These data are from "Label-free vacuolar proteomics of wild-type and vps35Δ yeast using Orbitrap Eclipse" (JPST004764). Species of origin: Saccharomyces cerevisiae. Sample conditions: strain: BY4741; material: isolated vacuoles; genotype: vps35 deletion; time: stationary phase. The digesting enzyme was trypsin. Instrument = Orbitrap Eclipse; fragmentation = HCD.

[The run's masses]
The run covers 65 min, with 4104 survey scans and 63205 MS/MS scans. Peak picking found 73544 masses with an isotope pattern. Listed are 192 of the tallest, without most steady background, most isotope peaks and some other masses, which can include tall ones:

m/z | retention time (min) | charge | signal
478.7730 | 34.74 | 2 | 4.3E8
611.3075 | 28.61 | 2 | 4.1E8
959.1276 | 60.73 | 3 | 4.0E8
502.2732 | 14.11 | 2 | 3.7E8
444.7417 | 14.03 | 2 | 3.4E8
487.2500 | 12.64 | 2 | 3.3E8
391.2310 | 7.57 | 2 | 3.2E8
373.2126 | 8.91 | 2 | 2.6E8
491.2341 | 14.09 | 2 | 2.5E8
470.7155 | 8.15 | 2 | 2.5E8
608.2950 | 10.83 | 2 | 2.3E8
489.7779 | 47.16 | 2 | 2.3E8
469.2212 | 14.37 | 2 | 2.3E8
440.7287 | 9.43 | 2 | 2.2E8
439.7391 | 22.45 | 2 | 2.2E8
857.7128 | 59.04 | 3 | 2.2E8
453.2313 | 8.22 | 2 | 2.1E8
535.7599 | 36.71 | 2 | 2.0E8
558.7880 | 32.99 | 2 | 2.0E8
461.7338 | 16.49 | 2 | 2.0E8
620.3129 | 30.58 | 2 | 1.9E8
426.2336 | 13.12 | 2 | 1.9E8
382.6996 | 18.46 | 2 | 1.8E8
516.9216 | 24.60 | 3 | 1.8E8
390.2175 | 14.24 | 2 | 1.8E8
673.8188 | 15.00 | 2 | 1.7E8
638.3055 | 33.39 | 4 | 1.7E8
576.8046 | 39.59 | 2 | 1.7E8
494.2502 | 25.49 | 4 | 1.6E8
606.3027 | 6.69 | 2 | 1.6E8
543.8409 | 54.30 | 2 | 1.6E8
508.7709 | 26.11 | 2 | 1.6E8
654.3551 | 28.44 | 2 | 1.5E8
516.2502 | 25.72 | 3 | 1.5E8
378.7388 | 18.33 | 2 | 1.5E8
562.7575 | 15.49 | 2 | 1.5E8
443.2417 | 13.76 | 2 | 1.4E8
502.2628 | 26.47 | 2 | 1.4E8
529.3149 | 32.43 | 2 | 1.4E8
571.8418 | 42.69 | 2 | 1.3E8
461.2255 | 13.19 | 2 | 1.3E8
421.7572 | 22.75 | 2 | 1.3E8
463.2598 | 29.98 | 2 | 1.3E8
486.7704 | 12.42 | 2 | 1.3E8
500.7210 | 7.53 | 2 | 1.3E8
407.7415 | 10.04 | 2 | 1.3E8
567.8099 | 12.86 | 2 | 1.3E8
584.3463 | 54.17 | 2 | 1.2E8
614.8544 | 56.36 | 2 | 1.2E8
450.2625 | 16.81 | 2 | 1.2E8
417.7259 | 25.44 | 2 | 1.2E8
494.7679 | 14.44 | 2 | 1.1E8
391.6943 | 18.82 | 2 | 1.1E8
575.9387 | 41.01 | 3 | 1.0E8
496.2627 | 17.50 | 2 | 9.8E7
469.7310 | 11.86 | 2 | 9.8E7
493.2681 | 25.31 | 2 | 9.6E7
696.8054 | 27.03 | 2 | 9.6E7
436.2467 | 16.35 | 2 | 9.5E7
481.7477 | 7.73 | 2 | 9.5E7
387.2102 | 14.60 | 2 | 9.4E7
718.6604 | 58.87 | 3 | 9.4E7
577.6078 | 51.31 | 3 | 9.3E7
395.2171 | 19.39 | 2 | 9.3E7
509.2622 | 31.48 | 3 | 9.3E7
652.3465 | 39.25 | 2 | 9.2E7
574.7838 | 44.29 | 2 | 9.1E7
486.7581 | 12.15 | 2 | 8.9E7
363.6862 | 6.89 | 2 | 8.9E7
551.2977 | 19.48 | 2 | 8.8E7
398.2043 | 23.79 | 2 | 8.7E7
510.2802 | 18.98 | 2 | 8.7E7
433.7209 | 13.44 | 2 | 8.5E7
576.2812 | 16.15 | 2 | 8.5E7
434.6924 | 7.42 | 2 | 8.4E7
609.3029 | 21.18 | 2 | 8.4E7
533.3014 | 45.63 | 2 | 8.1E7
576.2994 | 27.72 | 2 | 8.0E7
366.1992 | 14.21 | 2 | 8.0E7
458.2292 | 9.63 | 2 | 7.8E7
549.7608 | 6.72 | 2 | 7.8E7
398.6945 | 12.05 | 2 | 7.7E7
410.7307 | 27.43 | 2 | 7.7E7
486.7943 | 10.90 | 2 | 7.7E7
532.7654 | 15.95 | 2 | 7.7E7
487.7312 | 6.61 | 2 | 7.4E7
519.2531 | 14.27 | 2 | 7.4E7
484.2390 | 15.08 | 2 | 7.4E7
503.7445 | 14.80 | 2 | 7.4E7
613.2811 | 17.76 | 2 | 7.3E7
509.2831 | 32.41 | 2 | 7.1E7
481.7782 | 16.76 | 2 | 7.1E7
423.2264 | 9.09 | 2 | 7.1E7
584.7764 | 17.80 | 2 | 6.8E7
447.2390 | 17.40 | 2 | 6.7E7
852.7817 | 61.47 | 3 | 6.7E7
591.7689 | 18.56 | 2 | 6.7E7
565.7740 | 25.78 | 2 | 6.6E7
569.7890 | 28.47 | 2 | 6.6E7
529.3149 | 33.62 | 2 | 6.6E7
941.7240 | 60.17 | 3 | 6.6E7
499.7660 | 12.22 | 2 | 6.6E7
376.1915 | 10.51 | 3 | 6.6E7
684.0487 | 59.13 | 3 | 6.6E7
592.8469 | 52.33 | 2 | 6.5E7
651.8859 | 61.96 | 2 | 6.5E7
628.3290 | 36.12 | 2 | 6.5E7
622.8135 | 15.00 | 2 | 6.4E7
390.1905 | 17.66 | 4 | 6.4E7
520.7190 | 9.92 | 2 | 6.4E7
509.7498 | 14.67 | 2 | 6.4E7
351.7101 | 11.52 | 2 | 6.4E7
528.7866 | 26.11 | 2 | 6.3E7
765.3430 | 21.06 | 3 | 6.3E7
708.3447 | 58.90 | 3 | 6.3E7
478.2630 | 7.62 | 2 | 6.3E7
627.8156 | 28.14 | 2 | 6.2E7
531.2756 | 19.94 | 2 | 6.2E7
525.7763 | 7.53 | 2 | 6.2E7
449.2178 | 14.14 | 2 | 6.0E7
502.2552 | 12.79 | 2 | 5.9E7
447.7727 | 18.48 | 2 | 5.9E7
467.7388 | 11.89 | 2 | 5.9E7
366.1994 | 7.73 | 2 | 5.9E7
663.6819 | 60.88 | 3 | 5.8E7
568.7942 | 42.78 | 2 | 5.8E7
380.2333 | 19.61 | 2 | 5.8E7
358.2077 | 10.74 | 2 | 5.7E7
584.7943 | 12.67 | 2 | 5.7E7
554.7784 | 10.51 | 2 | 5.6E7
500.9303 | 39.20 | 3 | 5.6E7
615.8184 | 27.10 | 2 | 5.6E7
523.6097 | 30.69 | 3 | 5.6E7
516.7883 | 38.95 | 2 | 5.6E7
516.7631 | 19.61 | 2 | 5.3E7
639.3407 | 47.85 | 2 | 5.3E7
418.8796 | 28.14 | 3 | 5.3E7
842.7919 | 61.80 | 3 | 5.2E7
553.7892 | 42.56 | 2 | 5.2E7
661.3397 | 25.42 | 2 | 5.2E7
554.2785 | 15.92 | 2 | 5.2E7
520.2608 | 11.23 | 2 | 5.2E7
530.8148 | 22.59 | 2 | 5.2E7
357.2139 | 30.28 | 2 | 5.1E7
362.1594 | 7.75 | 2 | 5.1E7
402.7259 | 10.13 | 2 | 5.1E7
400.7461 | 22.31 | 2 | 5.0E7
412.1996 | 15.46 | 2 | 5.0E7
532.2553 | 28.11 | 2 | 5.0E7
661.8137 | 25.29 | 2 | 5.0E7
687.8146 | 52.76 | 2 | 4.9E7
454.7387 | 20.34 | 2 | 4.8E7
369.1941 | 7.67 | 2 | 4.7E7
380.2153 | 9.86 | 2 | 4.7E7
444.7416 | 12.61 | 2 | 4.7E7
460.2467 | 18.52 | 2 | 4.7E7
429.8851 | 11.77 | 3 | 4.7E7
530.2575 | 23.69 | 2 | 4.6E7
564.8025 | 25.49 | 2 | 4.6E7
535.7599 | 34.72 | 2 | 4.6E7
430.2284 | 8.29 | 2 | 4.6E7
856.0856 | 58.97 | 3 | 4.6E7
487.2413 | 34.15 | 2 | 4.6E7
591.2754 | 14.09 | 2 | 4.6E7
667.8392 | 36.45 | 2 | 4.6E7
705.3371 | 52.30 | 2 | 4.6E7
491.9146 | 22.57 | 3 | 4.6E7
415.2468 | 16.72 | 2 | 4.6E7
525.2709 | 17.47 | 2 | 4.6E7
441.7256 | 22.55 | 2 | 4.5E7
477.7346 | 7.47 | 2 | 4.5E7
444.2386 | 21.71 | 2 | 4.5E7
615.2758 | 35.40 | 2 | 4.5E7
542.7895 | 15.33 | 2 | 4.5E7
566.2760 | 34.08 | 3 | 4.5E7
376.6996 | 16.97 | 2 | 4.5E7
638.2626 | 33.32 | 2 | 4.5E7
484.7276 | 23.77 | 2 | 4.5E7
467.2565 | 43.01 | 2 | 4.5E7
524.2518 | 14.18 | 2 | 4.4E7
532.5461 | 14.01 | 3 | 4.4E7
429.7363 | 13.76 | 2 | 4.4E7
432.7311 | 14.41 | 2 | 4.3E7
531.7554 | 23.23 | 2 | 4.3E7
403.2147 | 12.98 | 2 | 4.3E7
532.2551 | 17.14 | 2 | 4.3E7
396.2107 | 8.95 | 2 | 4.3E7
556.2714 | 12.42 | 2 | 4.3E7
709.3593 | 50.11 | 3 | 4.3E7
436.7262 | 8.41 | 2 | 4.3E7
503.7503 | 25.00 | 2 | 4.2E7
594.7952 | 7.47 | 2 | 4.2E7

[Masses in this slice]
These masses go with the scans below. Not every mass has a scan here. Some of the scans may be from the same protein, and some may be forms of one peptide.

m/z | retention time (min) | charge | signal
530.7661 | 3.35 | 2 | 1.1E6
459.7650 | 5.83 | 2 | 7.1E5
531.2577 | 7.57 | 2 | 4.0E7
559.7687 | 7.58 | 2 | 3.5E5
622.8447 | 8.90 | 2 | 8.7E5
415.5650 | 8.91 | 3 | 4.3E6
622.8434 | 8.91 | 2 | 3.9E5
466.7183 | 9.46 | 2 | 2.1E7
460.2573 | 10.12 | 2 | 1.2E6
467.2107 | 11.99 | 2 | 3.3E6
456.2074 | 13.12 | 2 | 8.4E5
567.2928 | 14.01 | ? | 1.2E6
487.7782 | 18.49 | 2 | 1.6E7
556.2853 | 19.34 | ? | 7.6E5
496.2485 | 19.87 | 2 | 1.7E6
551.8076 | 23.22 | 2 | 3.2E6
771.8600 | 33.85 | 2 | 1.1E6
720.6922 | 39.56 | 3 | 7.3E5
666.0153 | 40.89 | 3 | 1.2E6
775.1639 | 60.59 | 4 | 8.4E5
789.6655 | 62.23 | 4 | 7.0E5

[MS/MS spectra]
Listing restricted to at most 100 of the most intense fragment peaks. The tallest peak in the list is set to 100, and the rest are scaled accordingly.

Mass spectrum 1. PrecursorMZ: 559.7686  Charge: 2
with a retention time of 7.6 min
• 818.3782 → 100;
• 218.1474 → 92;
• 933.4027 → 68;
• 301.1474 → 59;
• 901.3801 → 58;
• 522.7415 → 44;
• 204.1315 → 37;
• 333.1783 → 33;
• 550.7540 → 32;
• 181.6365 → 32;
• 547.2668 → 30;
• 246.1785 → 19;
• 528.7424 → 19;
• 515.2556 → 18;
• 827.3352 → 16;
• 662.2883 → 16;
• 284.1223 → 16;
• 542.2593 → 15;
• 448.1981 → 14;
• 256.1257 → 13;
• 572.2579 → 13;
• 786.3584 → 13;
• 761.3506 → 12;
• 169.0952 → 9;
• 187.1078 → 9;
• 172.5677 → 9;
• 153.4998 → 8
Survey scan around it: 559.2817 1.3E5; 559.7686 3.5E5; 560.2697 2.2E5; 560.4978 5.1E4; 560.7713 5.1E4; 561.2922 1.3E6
Assigned peaks: 218.1474 (y2), 284.1223 (b2-NH3), 301.1474 (b2), 448.1981 (y4), 547.2668 (y5), 550.7540 (prec-H2O 2+), 572.2579 (b5), 662.2883 (y6), 761.3506 (y7), 786.3584 (b7), 818.3782 (y8), 901.3801 (b8)
Best candidate: K[Carboxymethyl]NGVDVDDAK
Assignment confidence: fair, 75%

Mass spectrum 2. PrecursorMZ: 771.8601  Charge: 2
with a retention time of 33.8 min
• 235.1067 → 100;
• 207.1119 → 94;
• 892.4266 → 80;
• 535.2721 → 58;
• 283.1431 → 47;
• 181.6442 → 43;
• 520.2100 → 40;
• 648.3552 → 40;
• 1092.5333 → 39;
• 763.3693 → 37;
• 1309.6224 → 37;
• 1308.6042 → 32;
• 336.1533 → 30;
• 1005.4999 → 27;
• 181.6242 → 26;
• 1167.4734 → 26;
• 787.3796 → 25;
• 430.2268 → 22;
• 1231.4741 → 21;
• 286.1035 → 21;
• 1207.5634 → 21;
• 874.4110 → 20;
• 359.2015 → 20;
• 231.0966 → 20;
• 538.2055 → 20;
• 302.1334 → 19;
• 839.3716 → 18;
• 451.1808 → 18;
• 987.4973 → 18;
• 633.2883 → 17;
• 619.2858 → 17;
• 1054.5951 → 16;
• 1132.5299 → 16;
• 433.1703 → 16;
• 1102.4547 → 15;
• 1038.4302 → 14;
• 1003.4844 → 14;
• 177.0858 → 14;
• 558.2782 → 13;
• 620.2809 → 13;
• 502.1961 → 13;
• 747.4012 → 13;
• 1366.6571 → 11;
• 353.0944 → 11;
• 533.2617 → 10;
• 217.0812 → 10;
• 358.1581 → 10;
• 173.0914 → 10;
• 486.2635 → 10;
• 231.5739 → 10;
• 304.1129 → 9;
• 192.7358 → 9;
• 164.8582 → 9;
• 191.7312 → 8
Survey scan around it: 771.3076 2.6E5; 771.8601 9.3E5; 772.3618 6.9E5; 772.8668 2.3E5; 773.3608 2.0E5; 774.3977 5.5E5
Assigned peaks: 173.0914 (internal AT), 177.0858 (y2), 207.1119 (a2), 217.0812 (internal TD), 231.0966 (internal TE), 235.1067 (b2), 286.1035 (internal TDS-H2O), 302.1334 (internal TEA), 304.1129 (internal TDS), 336.1533 (b3), 358.1581 (internal IED), 430.2268 (internal KTEA), 433.1703 (b4-H2O), 451.1808 (b4), 520.2100 (b5-H2O), 535.2721 (y5), 538.2055 (b5), 619.2858 (b11 2+), 633.2883 (b6-H2O), 648.3552 (y6), 763.3693 (y7), 874.4110 (y8-H2O), 892.4266 (y8), 987.4973 (y9-H2O), 1005.4999 (y9), 1092.5333 (y10), 1207.5634 (y11), 1308.6042 (y12), 1366.6571 (b12)
Best candidate: YATDSIEDLKTEAS
Assignment confidence: firm, 99%

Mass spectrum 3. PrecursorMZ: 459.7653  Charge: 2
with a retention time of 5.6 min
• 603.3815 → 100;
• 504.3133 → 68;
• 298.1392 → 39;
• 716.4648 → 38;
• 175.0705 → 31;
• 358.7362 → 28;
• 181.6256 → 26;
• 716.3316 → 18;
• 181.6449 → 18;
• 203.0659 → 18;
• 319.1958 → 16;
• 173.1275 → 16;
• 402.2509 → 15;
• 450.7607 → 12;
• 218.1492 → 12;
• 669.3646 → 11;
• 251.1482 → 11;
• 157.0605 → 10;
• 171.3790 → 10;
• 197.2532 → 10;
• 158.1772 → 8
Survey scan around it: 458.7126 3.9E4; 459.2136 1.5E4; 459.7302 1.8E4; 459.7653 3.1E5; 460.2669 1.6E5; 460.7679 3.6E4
Assigned peaks: 175.0705 (a2), 203.0659 (b2), 218.1492 (y2), 298.1392 (b3-H2O), 319.1958 (y3), 358.7362 (y6 2+), 402.2509 (y7 2+), 450.7607 (prec-H2O 2+), 504.3133 (y4), 603.3815 (y5), 716.4648 (y6)
Best candidate: DSLVK[Carbamidomethyl]TAK
Assignment confidence: good, 90%

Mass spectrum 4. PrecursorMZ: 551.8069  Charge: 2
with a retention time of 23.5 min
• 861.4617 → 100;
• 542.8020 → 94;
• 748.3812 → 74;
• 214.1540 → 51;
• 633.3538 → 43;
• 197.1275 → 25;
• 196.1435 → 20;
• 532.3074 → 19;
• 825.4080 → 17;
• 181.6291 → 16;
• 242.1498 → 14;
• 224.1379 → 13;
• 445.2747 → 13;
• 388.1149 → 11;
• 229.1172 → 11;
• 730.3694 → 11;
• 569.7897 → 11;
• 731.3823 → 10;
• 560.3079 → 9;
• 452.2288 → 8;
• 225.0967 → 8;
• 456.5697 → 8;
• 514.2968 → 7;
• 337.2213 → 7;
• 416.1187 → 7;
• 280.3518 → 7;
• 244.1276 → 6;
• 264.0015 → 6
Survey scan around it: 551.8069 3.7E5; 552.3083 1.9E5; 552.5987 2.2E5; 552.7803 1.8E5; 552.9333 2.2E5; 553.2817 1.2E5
Assigned peaks: 214.1540 (a2), 224.1379 (b2-H2O), 229.1172 (internal LD), 242.1498 (b2), 337.2213 (b3-H2O), 445.2747 (y4), 514.2968 (y5-H2O), 532.3074 (y5), 542.8020 (prec-H2O 2+), 633.3538 (y6), 730.3694 (y7-H2O), 748.3812 (y7), 825.4080 (b8-H2O), 861.4617 (y8)
Best candidate: QILDTSGQIK
Assignment confidence: firm, 99%

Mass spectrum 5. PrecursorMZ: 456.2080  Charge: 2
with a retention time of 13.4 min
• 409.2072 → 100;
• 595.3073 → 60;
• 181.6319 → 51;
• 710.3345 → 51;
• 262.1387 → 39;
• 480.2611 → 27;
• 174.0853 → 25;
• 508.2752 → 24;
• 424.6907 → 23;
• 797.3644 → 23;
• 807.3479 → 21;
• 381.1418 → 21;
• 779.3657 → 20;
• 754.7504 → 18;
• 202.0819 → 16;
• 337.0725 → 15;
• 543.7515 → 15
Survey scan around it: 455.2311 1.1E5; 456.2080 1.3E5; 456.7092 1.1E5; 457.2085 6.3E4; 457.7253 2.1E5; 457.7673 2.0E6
Assigned peaks: 174.0853 (a2), 202.0819 (b2), 262.1387 (y2), 409.2072 (y3), 508.2752 (y4), 595.3073 (y5), 710.3345 (y6), 797.3644 (y7)
Best candidate: NSDSVFDK
Assignment confidence: firm, 99%

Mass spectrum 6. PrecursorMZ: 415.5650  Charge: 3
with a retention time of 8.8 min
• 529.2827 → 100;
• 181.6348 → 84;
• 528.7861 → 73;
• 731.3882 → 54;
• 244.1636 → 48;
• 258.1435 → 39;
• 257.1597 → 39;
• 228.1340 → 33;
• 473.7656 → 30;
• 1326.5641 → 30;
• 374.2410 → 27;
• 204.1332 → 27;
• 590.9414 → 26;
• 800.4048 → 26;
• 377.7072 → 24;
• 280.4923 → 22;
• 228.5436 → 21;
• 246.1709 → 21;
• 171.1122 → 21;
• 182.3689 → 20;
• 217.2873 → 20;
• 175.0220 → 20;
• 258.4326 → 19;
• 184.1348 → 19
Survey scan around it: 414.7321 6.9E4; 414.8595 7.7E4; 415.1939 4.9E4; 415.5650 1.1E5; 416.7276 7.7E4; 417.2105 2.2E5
Assigned peaks: 171.1122 (b2), 228.1340 (internal VQ), 244.1636 (y4 2+), 257.1597 (y2-H2O), 258.1435 (y2-NH3), 374.2410 (y3), 473.7656 (y8 2+), 528.7861 (y9-H2O 2+), 529.2827 (y9-NH3 2+), 731.3882 (y6)
Best candidate: AVQSKDELVQK
Assignment confidence: firm, 99%

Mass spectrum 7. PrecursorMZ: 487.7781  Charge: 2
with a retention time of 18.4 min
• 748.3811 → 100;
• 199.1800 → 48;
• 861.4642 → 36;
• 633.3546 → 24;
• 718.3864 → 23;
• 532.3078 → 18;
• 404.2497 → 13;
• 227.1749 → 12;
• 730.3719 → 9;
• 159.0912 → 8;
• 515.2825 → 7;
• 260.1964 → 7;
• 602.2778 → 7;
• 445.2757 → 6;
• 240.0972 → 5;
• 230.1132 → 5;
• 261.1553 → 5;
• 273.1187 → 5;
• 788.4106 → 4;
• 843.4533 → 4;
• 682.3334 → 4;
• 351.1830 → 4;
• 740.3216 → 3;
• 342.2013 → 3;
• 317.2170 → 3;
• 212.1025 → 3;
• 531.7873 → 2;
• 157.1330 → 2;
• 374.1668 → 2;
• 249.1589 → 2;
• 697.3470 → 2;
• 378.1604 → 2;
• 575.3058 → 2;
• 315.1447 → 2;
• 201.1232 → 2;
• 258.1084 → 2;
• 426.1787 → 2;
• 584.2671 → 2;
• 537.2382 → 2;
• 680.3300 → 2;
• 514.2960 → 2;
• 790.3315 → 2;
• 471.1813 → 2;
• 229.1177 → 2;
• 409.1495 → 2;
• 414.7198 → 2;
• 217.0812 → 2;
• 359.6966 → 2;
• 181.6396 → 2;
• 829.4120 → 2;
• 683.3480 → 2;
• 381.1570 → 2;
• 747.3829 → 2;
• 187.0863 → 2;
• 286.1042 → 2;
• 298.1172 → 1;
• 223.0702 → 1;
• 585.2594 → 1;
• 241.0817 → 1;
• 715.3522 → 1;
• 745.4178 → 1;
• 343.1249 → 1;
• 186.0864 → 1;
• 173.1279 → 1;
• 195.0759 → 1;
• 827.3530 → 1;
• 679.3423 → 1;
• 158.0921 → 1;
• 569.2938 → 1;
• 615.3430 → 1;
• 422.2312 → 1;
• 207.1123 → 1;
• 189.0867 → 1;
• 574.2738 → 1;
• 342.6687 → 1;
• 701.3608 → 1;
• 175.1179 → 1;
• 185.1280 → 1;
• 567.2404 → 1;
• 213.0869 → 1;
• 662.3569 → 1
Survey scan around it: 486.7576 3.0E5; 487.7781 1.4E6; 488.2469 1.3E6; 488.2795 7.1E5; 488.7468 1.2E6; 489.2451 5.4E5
Against scan 4, this peptide measures about 128.06 Da lighter. Recurring here: that scan's y4, y5, y6, y7 and y8.
Assigned peaks: 158.0921 (internal GQ-CO), 186.0864 (internal GQ), 189.0867 (internal TS), 199.1800 (a2), 201.1232 (internal LD-CO), 217.0812 (internal DT), 227.1749 (b2), 229.1177 (internal LD), 260.1964 (y2), 273.1187 (internal SGQ), 342.2013 (b3), 374.1668 (internal TSGQ), 422.2312 (y8-H2O 2+), 445.2757 (y4), 514.2960 (y5-H2O), 515.2825 (y5-NH3), 532.3078 (y5), 569.2938 (b6-H2O), 615.3430 (y6-H2O), 633.3546 (y6), 697.3470 (b7-H2O), 730.3719 (y7-H2O), 748.3811 (y7), 843.4533 (y8-H2O), 861.4642 (y8)
Best candidate: ILDTSGQIK
Assignment confidence: firm, 99%

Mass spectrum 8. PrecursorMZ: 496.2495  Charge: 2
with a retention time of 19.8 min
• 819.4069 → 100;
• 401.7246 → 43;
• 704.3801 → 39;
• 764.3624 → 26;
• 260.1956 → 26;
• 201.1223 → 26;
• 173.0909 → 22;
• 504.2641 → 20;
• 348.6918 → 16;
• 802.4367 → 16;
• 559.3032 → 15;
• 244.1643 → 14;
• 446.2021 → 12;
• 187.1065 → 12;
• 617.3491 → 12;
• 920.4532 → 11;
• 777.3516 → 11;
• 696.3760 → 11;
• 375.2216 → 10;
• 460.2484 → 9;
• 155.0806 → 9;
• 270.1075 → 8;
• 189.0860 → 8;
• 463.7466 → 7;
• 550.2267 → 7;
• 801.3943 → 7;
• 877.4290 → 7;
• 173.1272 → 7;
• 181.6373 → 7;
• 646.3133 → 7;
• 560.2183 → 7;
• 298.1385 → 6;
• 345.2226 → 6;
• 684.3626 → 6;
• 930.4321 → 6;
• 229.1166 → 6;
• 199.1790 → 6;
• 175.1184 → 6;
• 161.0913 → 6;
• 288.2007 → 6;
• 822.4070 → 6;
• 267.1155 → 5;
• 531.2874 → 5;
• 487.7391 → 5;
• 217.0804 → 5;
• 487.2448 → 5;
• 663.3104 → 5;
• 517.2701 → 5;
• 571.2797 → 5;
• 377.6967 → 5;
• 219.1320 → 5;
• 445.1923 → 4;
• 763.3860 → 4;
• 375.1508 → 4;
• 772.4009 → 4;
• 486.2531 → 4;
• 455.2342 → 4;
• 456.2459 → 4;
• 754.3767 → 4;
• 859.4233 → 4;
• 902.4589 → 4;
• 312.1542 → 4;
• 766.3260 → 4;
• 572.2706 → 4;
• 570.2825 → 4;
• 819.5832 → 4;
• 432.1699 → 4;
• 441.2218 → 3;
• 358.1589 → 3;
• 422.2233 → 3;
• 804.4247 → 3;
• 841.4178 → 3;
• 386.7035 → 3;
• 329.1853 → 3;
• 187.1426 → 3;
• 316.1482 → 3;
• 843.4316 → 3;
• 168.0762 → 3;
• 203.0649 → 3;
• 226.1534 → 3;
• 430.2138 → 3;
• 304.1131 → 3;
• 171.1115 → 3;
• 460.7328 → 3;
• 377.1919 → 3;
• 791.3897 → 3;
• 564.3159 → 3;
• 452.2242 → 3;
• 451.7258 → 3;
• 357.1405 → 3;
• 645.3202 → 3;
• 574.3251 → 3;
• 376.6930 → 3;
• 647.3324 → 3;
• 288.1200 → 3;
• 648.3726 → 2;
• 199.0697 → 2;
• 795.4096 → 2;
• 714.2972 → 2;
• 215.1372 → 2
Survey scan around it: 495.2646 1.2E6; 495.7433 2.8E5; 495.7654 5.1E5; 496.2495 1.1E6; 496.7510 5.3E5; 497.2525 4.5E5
Assigned peaks: 155.0806 (b2-H2O), 173.0909 (b2), 260.1956 (y2), 270.1075 (b3-H2O), 288.1200 (b3), 298.1385 (internal DSI-H2O), 304.1131 (internal TDS), 316.1482 (internal DSI), 357.1405 (b4-H2O), 358.1589 (internal IED), 375.1508 (b4), 375.2216 (y3), 445.1923 (internal DSIE), 451.7258 (y8-H2O 2+), 452.2242 (y8-H2O 2+ iso1), 460.7328 (y8 2+), 486.2531 (y4-H2O), 487.2448 (prec-H2O 2+), 487.7391 (prec-NH3 2+), 504.2641 (y4), 617.3491 (y5), 704.3801 (y6), 714.2972 (b7-H2O), 801.3943 (y7-H2O), 819.4069 (y7), 920.4532 (y8)
Best candidate: ATDSIEDLK
Assignment confidence: firm, 99%

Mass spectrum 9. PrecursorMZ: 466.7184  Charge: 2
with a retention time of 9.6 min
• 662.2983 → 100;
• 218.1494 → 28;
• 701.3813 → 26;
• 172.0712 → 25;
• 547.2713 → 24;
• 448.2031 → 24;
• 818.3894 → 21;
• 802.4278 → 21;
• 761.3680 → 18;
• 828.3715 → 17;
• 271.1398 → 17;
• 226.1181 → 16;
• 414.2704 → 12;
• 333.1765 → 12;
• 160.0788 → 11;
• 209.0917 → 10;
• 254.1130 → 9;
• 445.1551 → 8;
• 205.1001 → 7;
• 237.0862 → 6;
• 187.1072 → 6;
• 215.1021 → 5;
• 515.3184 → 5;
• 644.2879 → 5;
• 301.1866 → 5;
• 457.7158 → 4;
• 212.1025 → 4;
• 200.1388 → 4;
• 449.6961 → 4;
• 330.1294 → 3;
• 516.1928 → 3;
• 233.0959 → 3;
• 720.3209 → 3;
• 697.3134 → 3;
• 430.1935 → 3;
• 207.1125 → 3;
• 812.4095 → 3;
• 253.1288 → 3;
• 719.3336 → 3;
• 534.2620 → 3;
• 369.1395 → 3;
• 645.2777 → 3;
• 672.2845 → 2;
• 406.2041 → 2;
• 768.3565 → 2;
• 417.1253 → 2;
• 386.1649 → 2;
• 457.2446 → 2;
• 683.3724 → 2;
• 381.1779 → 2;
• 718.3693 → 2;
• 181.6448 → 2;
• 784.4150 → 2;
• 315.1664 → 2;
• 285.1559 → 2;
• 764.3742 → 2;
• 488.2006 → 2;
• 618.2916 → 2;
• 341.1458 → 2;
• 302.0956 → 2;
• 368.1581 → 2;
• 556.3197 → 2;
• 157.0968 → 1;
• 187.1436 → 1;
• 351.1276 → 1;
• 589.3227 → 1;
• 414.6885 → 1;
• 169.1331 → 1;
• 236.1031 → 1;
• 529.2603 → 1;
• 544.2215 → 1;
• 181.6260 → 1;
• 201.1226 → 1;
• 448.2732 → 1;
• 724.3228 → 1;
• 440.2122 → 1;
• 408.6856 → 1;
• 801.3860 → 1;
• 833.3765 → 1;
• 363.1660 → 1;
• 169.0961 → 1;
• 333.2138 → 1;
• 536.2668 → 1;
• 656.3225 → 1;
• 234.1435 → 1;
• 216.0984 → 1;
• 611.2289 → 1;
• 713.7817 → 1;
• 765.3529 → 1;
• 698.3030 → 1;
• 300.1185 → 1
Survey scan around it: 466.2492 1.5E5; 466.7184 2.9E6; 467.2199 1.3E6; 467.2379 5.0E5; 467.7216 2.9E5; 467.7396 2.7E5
Assigned peaks: 157.0968 (internal GV), 172.0712 (b2), 187.1072 (internal VD-CO), 200.1388 (y2-H2O), 201.1226 (y2-NH3), 215.1021 (internal VD), 218.1494 (y2), 253.1288 (b3-H2O), 254.1130 (b3-NH3), 271.1398 (b3), 302.0956 (internal DDA), 315.1664 (y3-H2O), 330.1294 (internal DVD), 333.1765 (y3), 368.1581 (b4-H2O), 369.1395 (b4-NH3), 386.1649 (b4), 430.1935 (y4-H2O), 445.1551 (internal DVDD), 448.2031 (y4), 457.7158 (prec-H2O 2+), 529.2603 (y5-H2O), 547.2713 (y5), 644.2879 (y6-H2O), 645.2777 (y6-NH3), 662.2983 (y6), 761.3680 (y7), 818.3894 (y8)
Best candidate: NGVDVDDAK
Assignment confidence: firm, 99%

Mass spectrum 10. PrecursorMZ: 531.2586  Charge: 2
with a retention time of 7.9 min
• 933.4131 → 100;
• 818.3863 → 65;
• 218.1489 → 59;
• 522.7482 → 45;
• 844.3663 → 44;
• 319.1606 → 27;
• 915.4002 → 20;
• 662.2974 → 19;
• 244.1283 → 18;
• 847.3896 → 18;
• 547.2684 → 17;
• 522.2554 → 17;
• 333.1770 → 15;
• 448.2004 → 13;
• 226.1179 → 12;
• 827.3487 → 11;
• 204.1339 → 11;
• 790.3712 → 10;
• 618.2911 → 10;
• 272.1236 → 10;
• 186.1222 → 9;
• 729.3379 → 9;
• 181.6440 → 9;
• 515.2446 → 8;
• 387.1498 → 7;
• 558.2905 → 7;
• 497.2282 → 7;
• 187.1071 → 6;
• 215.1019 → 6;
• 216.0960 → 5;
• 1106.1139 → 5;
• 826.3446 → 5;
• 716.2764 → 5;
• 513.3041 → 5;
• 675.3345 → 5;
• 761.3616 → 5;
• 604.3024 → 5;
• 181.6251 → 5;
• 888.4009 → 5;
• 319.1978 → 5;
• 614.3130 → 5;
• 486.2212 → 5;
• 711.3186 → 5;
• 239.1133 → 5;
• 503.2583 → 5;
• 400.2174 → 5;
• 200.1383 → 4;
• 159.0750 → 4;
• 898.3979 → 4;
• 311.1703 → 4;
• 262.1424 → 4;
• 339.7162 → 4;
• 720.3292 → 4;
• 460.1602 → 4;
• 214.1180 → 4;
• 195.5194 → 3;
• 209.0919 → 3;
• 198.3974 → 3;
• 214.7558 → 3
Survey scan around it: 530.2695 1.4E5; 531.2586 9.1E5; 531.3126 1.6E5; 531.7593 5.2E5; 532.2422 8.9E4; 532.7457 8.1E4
Compared with scan 9, the neutral mass is about 129.08 Da heavier. The peaks in common include scan 9's y2, y3, y4, y5, y6, y7 and y8. Moved by the same mass: that scan's b3 to 400.2174 (b4 here), b4 to 515.2446 (b5 here).
Assigned peaks: 187.1071 (internal VD-CO), 200.1383 (y2-H2O), 215.1019 (internal VD), 218.1489 (y2), 226.1179 (b2-H2O), 244.1283 (b2), 272.1236 (internal N[Deamidated]GV), 333.1770 (y3), 387.1498 (internal N[Deamidated]GVD), 400.2174 (b4), 448.2004 (y4), 515.2446 (b5), 522.2554 (prec-H2O 2+), 522.7482 (prec-NH3 2+), 547.2684 (y5), 614.3130 (b6), 662.2974 (y6), 729.3379 (b7), 761.3616 (y7), 818.3863 (y8), 844.3663 (b8), 915.4002 (b9), 933.4131 (y9)
Best candidate: KN[Deamidated]GVDVDDAK
Assignment confidence: firm, 99%

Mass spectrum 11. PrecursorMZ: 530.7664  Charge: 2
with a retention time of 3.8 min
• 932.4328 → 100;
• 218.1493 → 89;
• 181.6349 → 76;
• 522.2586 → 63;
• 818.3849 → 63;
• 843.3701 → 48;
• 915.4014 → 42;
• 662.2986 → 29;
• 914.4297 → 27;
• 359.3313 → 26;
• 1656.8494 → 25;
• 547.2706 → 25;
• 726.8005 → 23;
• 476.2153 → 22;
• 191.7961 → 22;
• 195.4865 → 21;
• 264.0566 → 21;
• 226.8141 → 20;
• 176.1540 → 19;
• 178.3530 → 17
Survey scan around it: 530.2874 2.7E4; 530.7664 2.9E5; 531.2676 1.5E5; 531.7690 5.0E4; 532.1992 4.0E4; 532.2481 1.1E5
Relative to scan 10, this peptide measures about 0.98 Da lighter. The peaks in common include that scan's y2, y5, y6 and y8. Moved by the same mass: scan 10's b8 to 843.3701, b9 to 914.4297, y9 to 932.4328.
Assigned peaks: 218.1493 (y2), 522.2586 (prec-NH3 2+), 547.2706 (y5), 662.2986 (y6), 818.3849 (y8), 843.3701 (b8), 914.4297 (b9), 915.4014 (y9-NH3), 932.4328 (y9)
Best candidate: KNGVDVDDAK
Assignment confidence: firm, 99%

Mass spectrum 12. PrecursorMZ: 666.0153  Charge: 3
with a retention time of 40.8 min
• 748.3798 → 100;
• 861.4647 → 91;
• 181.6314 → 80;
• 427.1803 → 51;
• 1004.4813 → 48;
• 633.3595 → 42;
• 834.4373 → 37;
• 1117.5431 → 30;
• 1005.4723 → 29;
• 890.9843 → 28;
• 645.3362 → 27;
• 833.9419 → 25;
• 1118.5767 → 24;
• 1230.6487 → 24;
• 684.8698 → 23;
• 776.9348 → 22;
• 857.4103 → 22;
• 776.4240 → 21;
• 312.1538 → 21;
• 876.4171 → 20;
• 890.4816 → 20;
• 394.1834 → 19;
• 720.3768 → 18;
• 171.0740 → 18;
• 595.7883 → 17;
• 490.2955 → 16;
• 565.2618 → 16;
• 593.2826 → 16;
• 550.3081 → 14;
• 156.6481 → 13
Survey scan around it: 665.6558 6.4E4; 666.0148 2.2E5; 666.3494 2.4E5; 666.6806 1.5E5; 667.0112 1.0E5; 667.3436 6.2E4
Compared with scan 4, the neutral mass is about 893.42 Da heavier. The peaks in common include scan 4's y6, y7 and y8.
Assigned peaks: 312.1538 (b3-H2O), 394.1834 (internal HQQ), 427.1803 (b4-H2O), 633.3595 (y6), 748.3798 (y7), 776.4240 (y14 2+), 833.9419 (y15 2+), 834.4373 (y15 2+ iso1), 861.4647 (y8), 876.4171 (b8-H2O), 890.4816 (y16 2+), 890.9843 (y16 2+ iso1), 1004.4813 (b9-H2O), 1005.4723 (b9-NH3)
Best candidate: ESLDLAHQQILDTSGQIK
Assignment confidence: good, 90%

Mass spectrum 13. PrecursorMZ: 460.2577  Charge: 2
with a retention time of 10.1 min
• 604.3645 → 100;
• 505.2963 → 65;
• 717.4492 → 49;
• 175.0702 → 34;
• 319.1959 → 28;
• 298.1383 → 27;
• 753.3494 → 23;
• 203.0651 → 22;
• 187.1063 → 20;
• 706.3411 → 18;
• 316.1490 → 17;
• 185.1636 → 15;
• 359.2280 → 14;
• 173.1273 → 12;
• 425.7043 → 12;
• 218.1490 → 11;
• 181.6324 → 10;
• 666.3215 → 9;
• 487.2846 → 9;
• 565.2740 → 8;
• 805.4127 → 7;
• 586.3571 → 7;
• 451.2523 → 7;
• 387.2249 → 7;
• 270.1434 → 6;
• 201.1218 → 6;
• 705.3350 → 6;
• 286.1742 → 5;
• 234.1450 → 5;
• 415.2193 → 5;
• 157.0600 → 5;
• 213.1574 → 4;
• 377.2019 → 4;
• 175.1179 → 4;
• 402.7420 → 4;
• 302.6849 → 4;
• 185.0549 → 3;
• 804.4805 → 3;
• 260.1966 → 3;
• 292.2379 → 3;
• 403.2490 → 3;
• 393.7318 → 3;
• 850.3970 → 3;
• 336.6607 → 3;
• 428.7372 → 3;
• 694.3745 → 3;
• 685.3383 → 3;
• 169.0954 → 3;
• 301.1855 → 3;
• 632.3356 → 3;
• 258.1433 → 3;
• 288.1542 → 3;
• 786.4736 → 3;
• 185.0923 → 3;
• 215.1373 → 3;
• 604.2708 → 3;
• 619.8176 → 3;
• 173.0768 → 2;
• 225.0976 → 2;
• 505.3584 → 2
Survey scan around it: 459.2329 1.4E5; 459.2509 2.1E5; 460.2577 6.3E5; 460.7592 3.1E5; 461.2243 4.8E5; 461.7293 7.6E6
Compared with scan 3, the neutral mass is about 0.98 Da heavier. The peaks in common include that scan's b2, y2 and y3. Shifted by that mass, divided by the ion's charge: scan 3's y4 to 505.2963, y5 to 604.3645, y6 to 717.4492, y6 2+ to 359.2280, y7 2+ to 402.7420.
Assigned peaks: 175.0702 (a2), 185.0549 (b2-H2O), 185.1636 (internal LV-CO), 201.1218 (y2-NH3), 203.0651 (b2), 213.1574 (internal LV), 218.1490 (y2), 286.1742 (internal VK[Carboxymethyl]), 288.1542 (a3), 298.1383 (b3-H2O), 301.1855 (y3-H2O), 302.6849 (y5 2+), 316.1490 (b3), 319.1959 (y3), 359.2280 (y6 2+), 387.2249 (a4), 402.7420 (y7 2+), 415.2193 (b4), 451.2523 (prec-H2O 2+), 487.2846 (y4-H2O), 505.2963 (y4), 586.3571 (y5-H2O), 604.3645 (y5), 685.3383 (b6-NH3), 717.4492 (y6), 786.4736 (y7-H2O), 804.4805 (y7)
Best candidate: DSLVK[Carboxymethyl]TAK
Assignment confidence: fair, 75%

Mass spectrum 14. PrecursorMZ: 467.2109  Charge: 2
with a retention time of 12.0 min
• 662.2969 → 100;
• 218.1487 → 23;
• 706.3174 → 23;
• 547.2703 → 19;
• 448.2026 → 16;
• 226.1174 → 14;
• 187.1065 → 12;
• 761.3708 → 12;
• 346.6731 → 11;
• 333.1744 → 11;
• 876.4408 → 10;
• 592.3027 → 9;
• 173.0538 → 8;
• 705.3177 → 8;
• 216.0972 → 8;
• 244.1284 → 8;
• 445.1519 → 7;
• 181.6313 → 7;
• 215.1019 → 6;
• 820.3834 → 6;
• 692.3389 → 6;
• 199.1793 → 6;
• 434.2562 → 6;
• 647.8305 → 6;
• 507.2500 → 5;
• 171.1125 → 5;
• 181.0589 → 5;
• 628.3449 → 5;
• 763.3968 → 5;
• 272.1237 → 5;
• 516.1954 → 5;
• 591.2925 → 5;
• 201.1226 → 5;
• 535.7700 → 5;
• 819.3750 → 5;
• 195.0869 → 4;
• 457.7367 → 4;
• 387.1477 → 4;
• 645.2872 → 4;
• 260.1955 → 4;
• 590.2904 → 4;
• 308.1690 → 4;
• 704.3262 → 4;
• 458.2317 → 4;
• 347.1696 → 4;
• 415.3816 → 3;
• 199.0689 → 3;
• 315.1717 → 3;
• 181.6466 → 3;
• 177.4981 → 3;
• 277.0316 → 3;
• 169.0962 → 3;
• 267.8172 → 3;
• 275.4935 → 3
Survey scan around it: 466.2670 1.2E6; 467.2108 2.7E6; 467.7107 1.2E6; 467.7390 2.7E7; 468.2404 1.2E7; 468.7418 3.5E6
Against scan 9, this peptide measures about 0.99 Da heavier. The peaks in common include that scan's y2, y3, y4, y5, y6 and y7. Shifted by that mass: scan 9's b2 to 173.0538, b3 to 272.1237, b4 to 387.1477.
Assigned peaks: 173.0538 (b2), 187.1065 (internal VD-CO), 201.1226 (y2-NH3), 215.1019 (internal VD), 218.1487 (y2), 244.1284 (a3), 272.1237 (b3), 333.1744 (y3), 387.1477 (b4), 445.1519 (internal DVDD), 448.2026 (y4), 547.2703 (y5), 662.2969 (y6), 761.3708 (y7)
Best candidate: N[Deamidated]GVDVDDAK
Assignment confidence: good, 90%

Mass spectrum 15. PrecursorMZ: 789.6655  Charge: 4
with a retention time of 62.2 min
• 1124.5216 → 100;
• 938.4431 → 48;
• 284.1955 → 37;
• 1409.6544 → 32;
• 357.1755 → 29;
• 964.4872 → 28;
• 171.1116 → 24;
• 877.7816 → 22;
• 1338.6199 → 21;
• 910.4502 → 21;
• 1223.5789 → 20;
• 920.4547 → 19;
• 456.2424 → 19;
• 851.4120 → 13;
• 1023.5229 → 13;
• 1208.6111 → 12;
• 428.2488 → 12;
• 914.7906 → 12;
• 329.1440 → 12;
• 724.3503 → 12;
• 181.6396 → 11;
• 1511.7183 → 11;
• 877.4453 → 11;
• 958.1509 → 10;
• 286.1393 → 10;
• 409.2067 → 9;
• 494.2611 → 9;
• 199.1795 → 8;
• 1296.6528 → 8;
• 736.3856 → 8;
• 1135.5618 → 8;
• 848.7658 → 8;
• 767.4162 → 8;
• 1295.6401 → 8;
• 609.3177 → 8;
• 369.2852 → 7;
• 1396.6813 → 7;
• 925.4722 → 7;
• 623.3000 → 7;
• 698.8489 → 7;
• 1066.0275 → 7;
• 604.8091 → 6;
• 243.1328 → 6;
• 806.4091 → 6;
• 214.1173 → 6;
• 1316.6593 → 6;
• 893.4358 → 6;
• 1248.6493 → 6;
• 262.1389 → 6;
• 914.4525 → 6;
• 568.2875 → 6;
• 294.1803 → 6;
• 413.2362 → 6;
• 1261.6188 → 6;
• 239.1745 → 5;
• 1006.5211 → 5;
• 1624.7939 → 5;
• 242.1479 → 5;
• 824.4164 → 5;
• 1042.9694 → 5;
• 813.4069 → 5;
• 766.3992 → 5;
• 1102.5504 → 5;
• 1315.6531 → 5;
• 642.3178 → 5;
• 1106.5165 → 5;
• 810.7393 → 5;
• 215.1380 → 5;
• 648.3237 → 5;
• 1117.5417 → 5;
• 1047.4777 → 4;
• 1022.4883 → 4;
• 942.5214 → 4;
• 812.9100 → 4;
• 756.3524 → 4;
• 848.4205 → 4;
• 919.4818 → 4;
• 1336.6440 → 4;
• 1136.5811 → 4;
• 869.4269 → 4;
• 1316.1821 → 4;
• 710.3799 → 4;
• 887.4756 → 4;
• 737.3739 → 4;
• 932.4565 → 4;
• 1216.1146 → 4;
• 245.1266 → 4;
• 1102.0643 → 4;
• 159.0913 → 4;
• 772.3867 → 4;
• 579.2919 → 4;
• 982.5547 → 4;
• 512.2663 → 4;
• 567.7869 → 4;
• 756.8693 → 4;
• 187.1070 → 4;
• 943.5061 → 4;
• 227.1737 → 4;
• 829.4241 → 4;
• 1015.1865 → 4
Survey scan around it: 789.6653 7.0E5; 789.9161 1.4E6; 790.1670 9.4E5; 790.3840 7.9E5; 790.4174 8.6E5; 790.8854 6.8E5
Assigned peaks: 171.1116 (b2), 262.1389 (y2), 284.1955 (b3), 409.2067 (y3), 413.2362 (internal GLLE), 428.2488 (internal QIK[Carboxymethyl]), 512.2663 (y8 2+), 567.7869 (y9-NH3 2+), 604.8091 (y10 2+), 609.3177 (y5), 648.3237 (y11 2+), 698.8489 (y12 2+), 724.3503 (y6), 756.3524 (y13 2+), 772.3867 (y20 3+), 810.7393 (y21 3+), 812.9100 (y14 2+), 813.4069 (y14 2+ iso1), 848.4205 (y22 3+), 877.4453 (y23 3+), 877.7816 (y23 3+ iso1), 910.4502 (y7), 920.4547 (y24 3+), 958.1509 (y25 3+), 1023.5229 (y8), 1066.0275 (y18 2+), 1208.6111 (y10), 1295.6401 (y11), 1296.6528 (y11 iso1), 1315.6531 (y23 2+), 1316.1821 (b24-NH3 2+), 1396.6813 (y12), 1511.7183 (y13), 1624.7939 (y14)
Best candidate: LGLLESLDLAHQQILDTSGQIK[Carboxymethyl]DTVFDK
Assignment confidence: fair, 75%

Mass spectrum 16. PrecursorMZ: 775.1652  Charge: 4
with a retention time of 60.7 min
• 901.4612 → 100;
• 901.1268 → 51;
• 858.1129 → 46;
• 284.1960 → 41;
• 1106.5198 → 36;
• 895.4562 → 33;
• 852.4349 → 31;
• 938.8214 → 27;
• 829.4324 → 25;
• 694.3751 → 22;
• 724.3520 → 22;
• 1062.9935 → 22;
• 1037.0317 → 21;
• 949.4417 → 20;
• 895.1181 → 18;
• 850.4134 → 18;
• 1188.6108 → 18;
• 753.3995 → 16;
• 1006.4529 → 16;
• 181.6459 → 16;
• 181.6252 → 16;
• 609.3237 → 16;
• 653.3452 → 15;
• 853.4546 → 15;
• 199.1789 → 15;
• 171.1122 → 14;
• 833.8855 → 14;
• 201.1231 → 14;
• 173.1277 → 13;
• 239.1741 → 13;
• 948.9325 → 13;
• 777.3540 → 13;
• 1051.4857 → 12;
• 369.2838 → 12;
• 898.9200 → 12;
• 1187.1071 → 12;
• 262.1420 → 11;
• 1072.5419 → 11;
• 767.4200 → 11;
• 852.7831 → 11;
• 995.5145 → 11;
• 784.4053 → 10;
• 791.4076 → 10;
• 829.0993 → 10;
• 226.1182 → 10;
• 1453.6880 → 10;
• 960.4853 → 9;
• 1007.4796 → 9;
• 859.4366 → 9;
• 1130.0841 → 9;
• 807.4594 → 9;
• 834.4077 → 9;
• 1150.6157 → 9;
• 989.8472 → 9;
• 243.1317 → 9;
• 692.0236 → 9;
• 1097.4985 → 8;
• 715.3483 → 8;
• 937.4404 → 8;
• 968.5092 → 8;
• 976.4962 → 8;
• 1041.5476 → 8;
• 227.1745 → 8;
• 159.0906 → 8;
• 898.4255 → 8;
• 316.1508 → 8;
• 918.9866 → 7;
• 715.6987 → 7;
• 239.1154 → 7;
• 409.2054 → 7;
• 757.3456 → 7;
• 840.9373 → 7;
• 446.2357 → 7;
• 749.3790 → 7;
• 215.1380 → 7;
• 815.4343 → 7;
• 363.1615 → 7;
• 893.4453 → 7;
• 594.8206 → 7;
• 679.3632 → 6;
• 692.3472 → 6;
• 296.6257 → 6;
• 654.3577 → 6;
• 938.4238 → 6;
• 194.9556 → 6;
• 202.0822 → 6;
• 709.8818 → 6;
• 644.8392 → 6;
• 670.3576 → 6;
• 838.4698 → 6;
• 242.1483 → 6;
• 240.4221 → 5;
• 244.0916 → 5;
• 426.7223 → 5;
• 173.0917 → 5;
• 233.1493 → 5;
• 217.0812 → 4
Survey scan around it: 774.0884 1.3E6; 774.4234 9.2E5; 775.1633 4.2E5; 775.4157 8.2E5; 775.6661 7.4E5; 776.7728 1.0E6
Assigned peaks: 171.1122 (b2), 262.1420 (y2), 284.1960 (b3), 316.1508 (internal SLD), 409.2054 (y3), 426.7223 (y7 2+), 609.3237 (y5), 709.8818 (b13 2+), 724.3520 (y6), 791.4076 (y21 3+), 829.0993 (y22 3+), 829.4324 (y22 3+ iso1), 852.4349 (y7), 858.1129 (y23 3+), 895.4562 (y16-H2O 2+), 901.1268 (y24 3+), 901.4612 (y24 3+ iso1), 938.8214 (y25 3+), 968.5092 (y17 2+), 995.5145 (y27 3+), 1037.0317 (y18 2+), 1072.5419 (y19 2+), 1150.6157 (y10), 1453.6880 (y13)
Best candidate: LGLLESLDLAHQQILDTSGQIKDTVFDK
Assignment confidence: firm, 99%

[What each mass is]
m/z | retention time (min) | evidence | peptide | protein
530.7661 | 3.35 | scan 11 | KNGVDVDDAK | MSC1
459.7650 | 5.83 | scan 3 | DSLVK[Carbamidomethyl]TAK | MSC1
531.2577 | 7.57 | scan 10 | KN[Deamidated]GVDVDDAK | MSC1
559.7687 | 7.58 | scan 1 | K[Carboxymethyl]NGVDVDDAK (uncertain) | MSC1, if the peptide is right
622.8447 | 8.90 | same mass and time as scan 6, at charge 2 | AVQSKDELVQK | MSC1
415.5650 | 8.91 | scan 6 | AVQSKDELVQK | MSC1
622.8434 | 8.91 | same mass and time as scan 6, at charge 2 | AVQSKDELVQK | MSC1
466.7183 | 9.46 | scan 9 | NGVDVDDAK | MSC1
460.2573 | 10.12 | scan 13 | DSLVK[Carboxymethyl]TAK (uncertain) | MSC1, if the peptide is right
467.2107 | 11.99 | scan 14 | N[Deamidated]GVDVDDAK | MSC1
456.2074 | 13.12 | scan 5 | NSDSVFDK | MSC1
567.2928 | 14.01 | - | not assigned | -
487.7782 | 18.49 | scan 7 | ILDTSGQIK | MSC1
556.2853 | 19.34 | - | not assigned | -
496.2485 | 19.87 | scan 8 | ATDSIEDLK | MSC1
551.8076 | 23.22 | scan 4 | QILDTSGQIK | MSC1
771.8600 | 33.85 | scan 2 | YATDSIEDLKTEAS | MSC1
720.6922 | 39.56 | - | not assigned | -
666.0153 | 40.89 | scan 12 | ESLDLAHQQILDTSGQIK | MSC1
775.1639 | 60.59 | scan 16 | LGLLESLDLAHQQILDTSGQIKDTVFDK | MSC1
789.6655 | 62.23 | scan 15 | LGLLESLDLAHQQILDTSGQIK[Carboxymethyl]DTVFDK (uncertain) | MSC1, if the peptide is right

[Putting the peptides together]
- Scans 2, 3, 4, 5, 6, 7, 8, 9, 10, 11, 12, 14 and 16: 11 peptides of Meiotic sister chromatid recombination protein 1 (MSC1, Q03104). These scans cover residues 23-30, 50-63, 123-132, 136-143, 187-197 and 214-241 of its 513 residues. Scans 1, 13 and 15 may belong here too.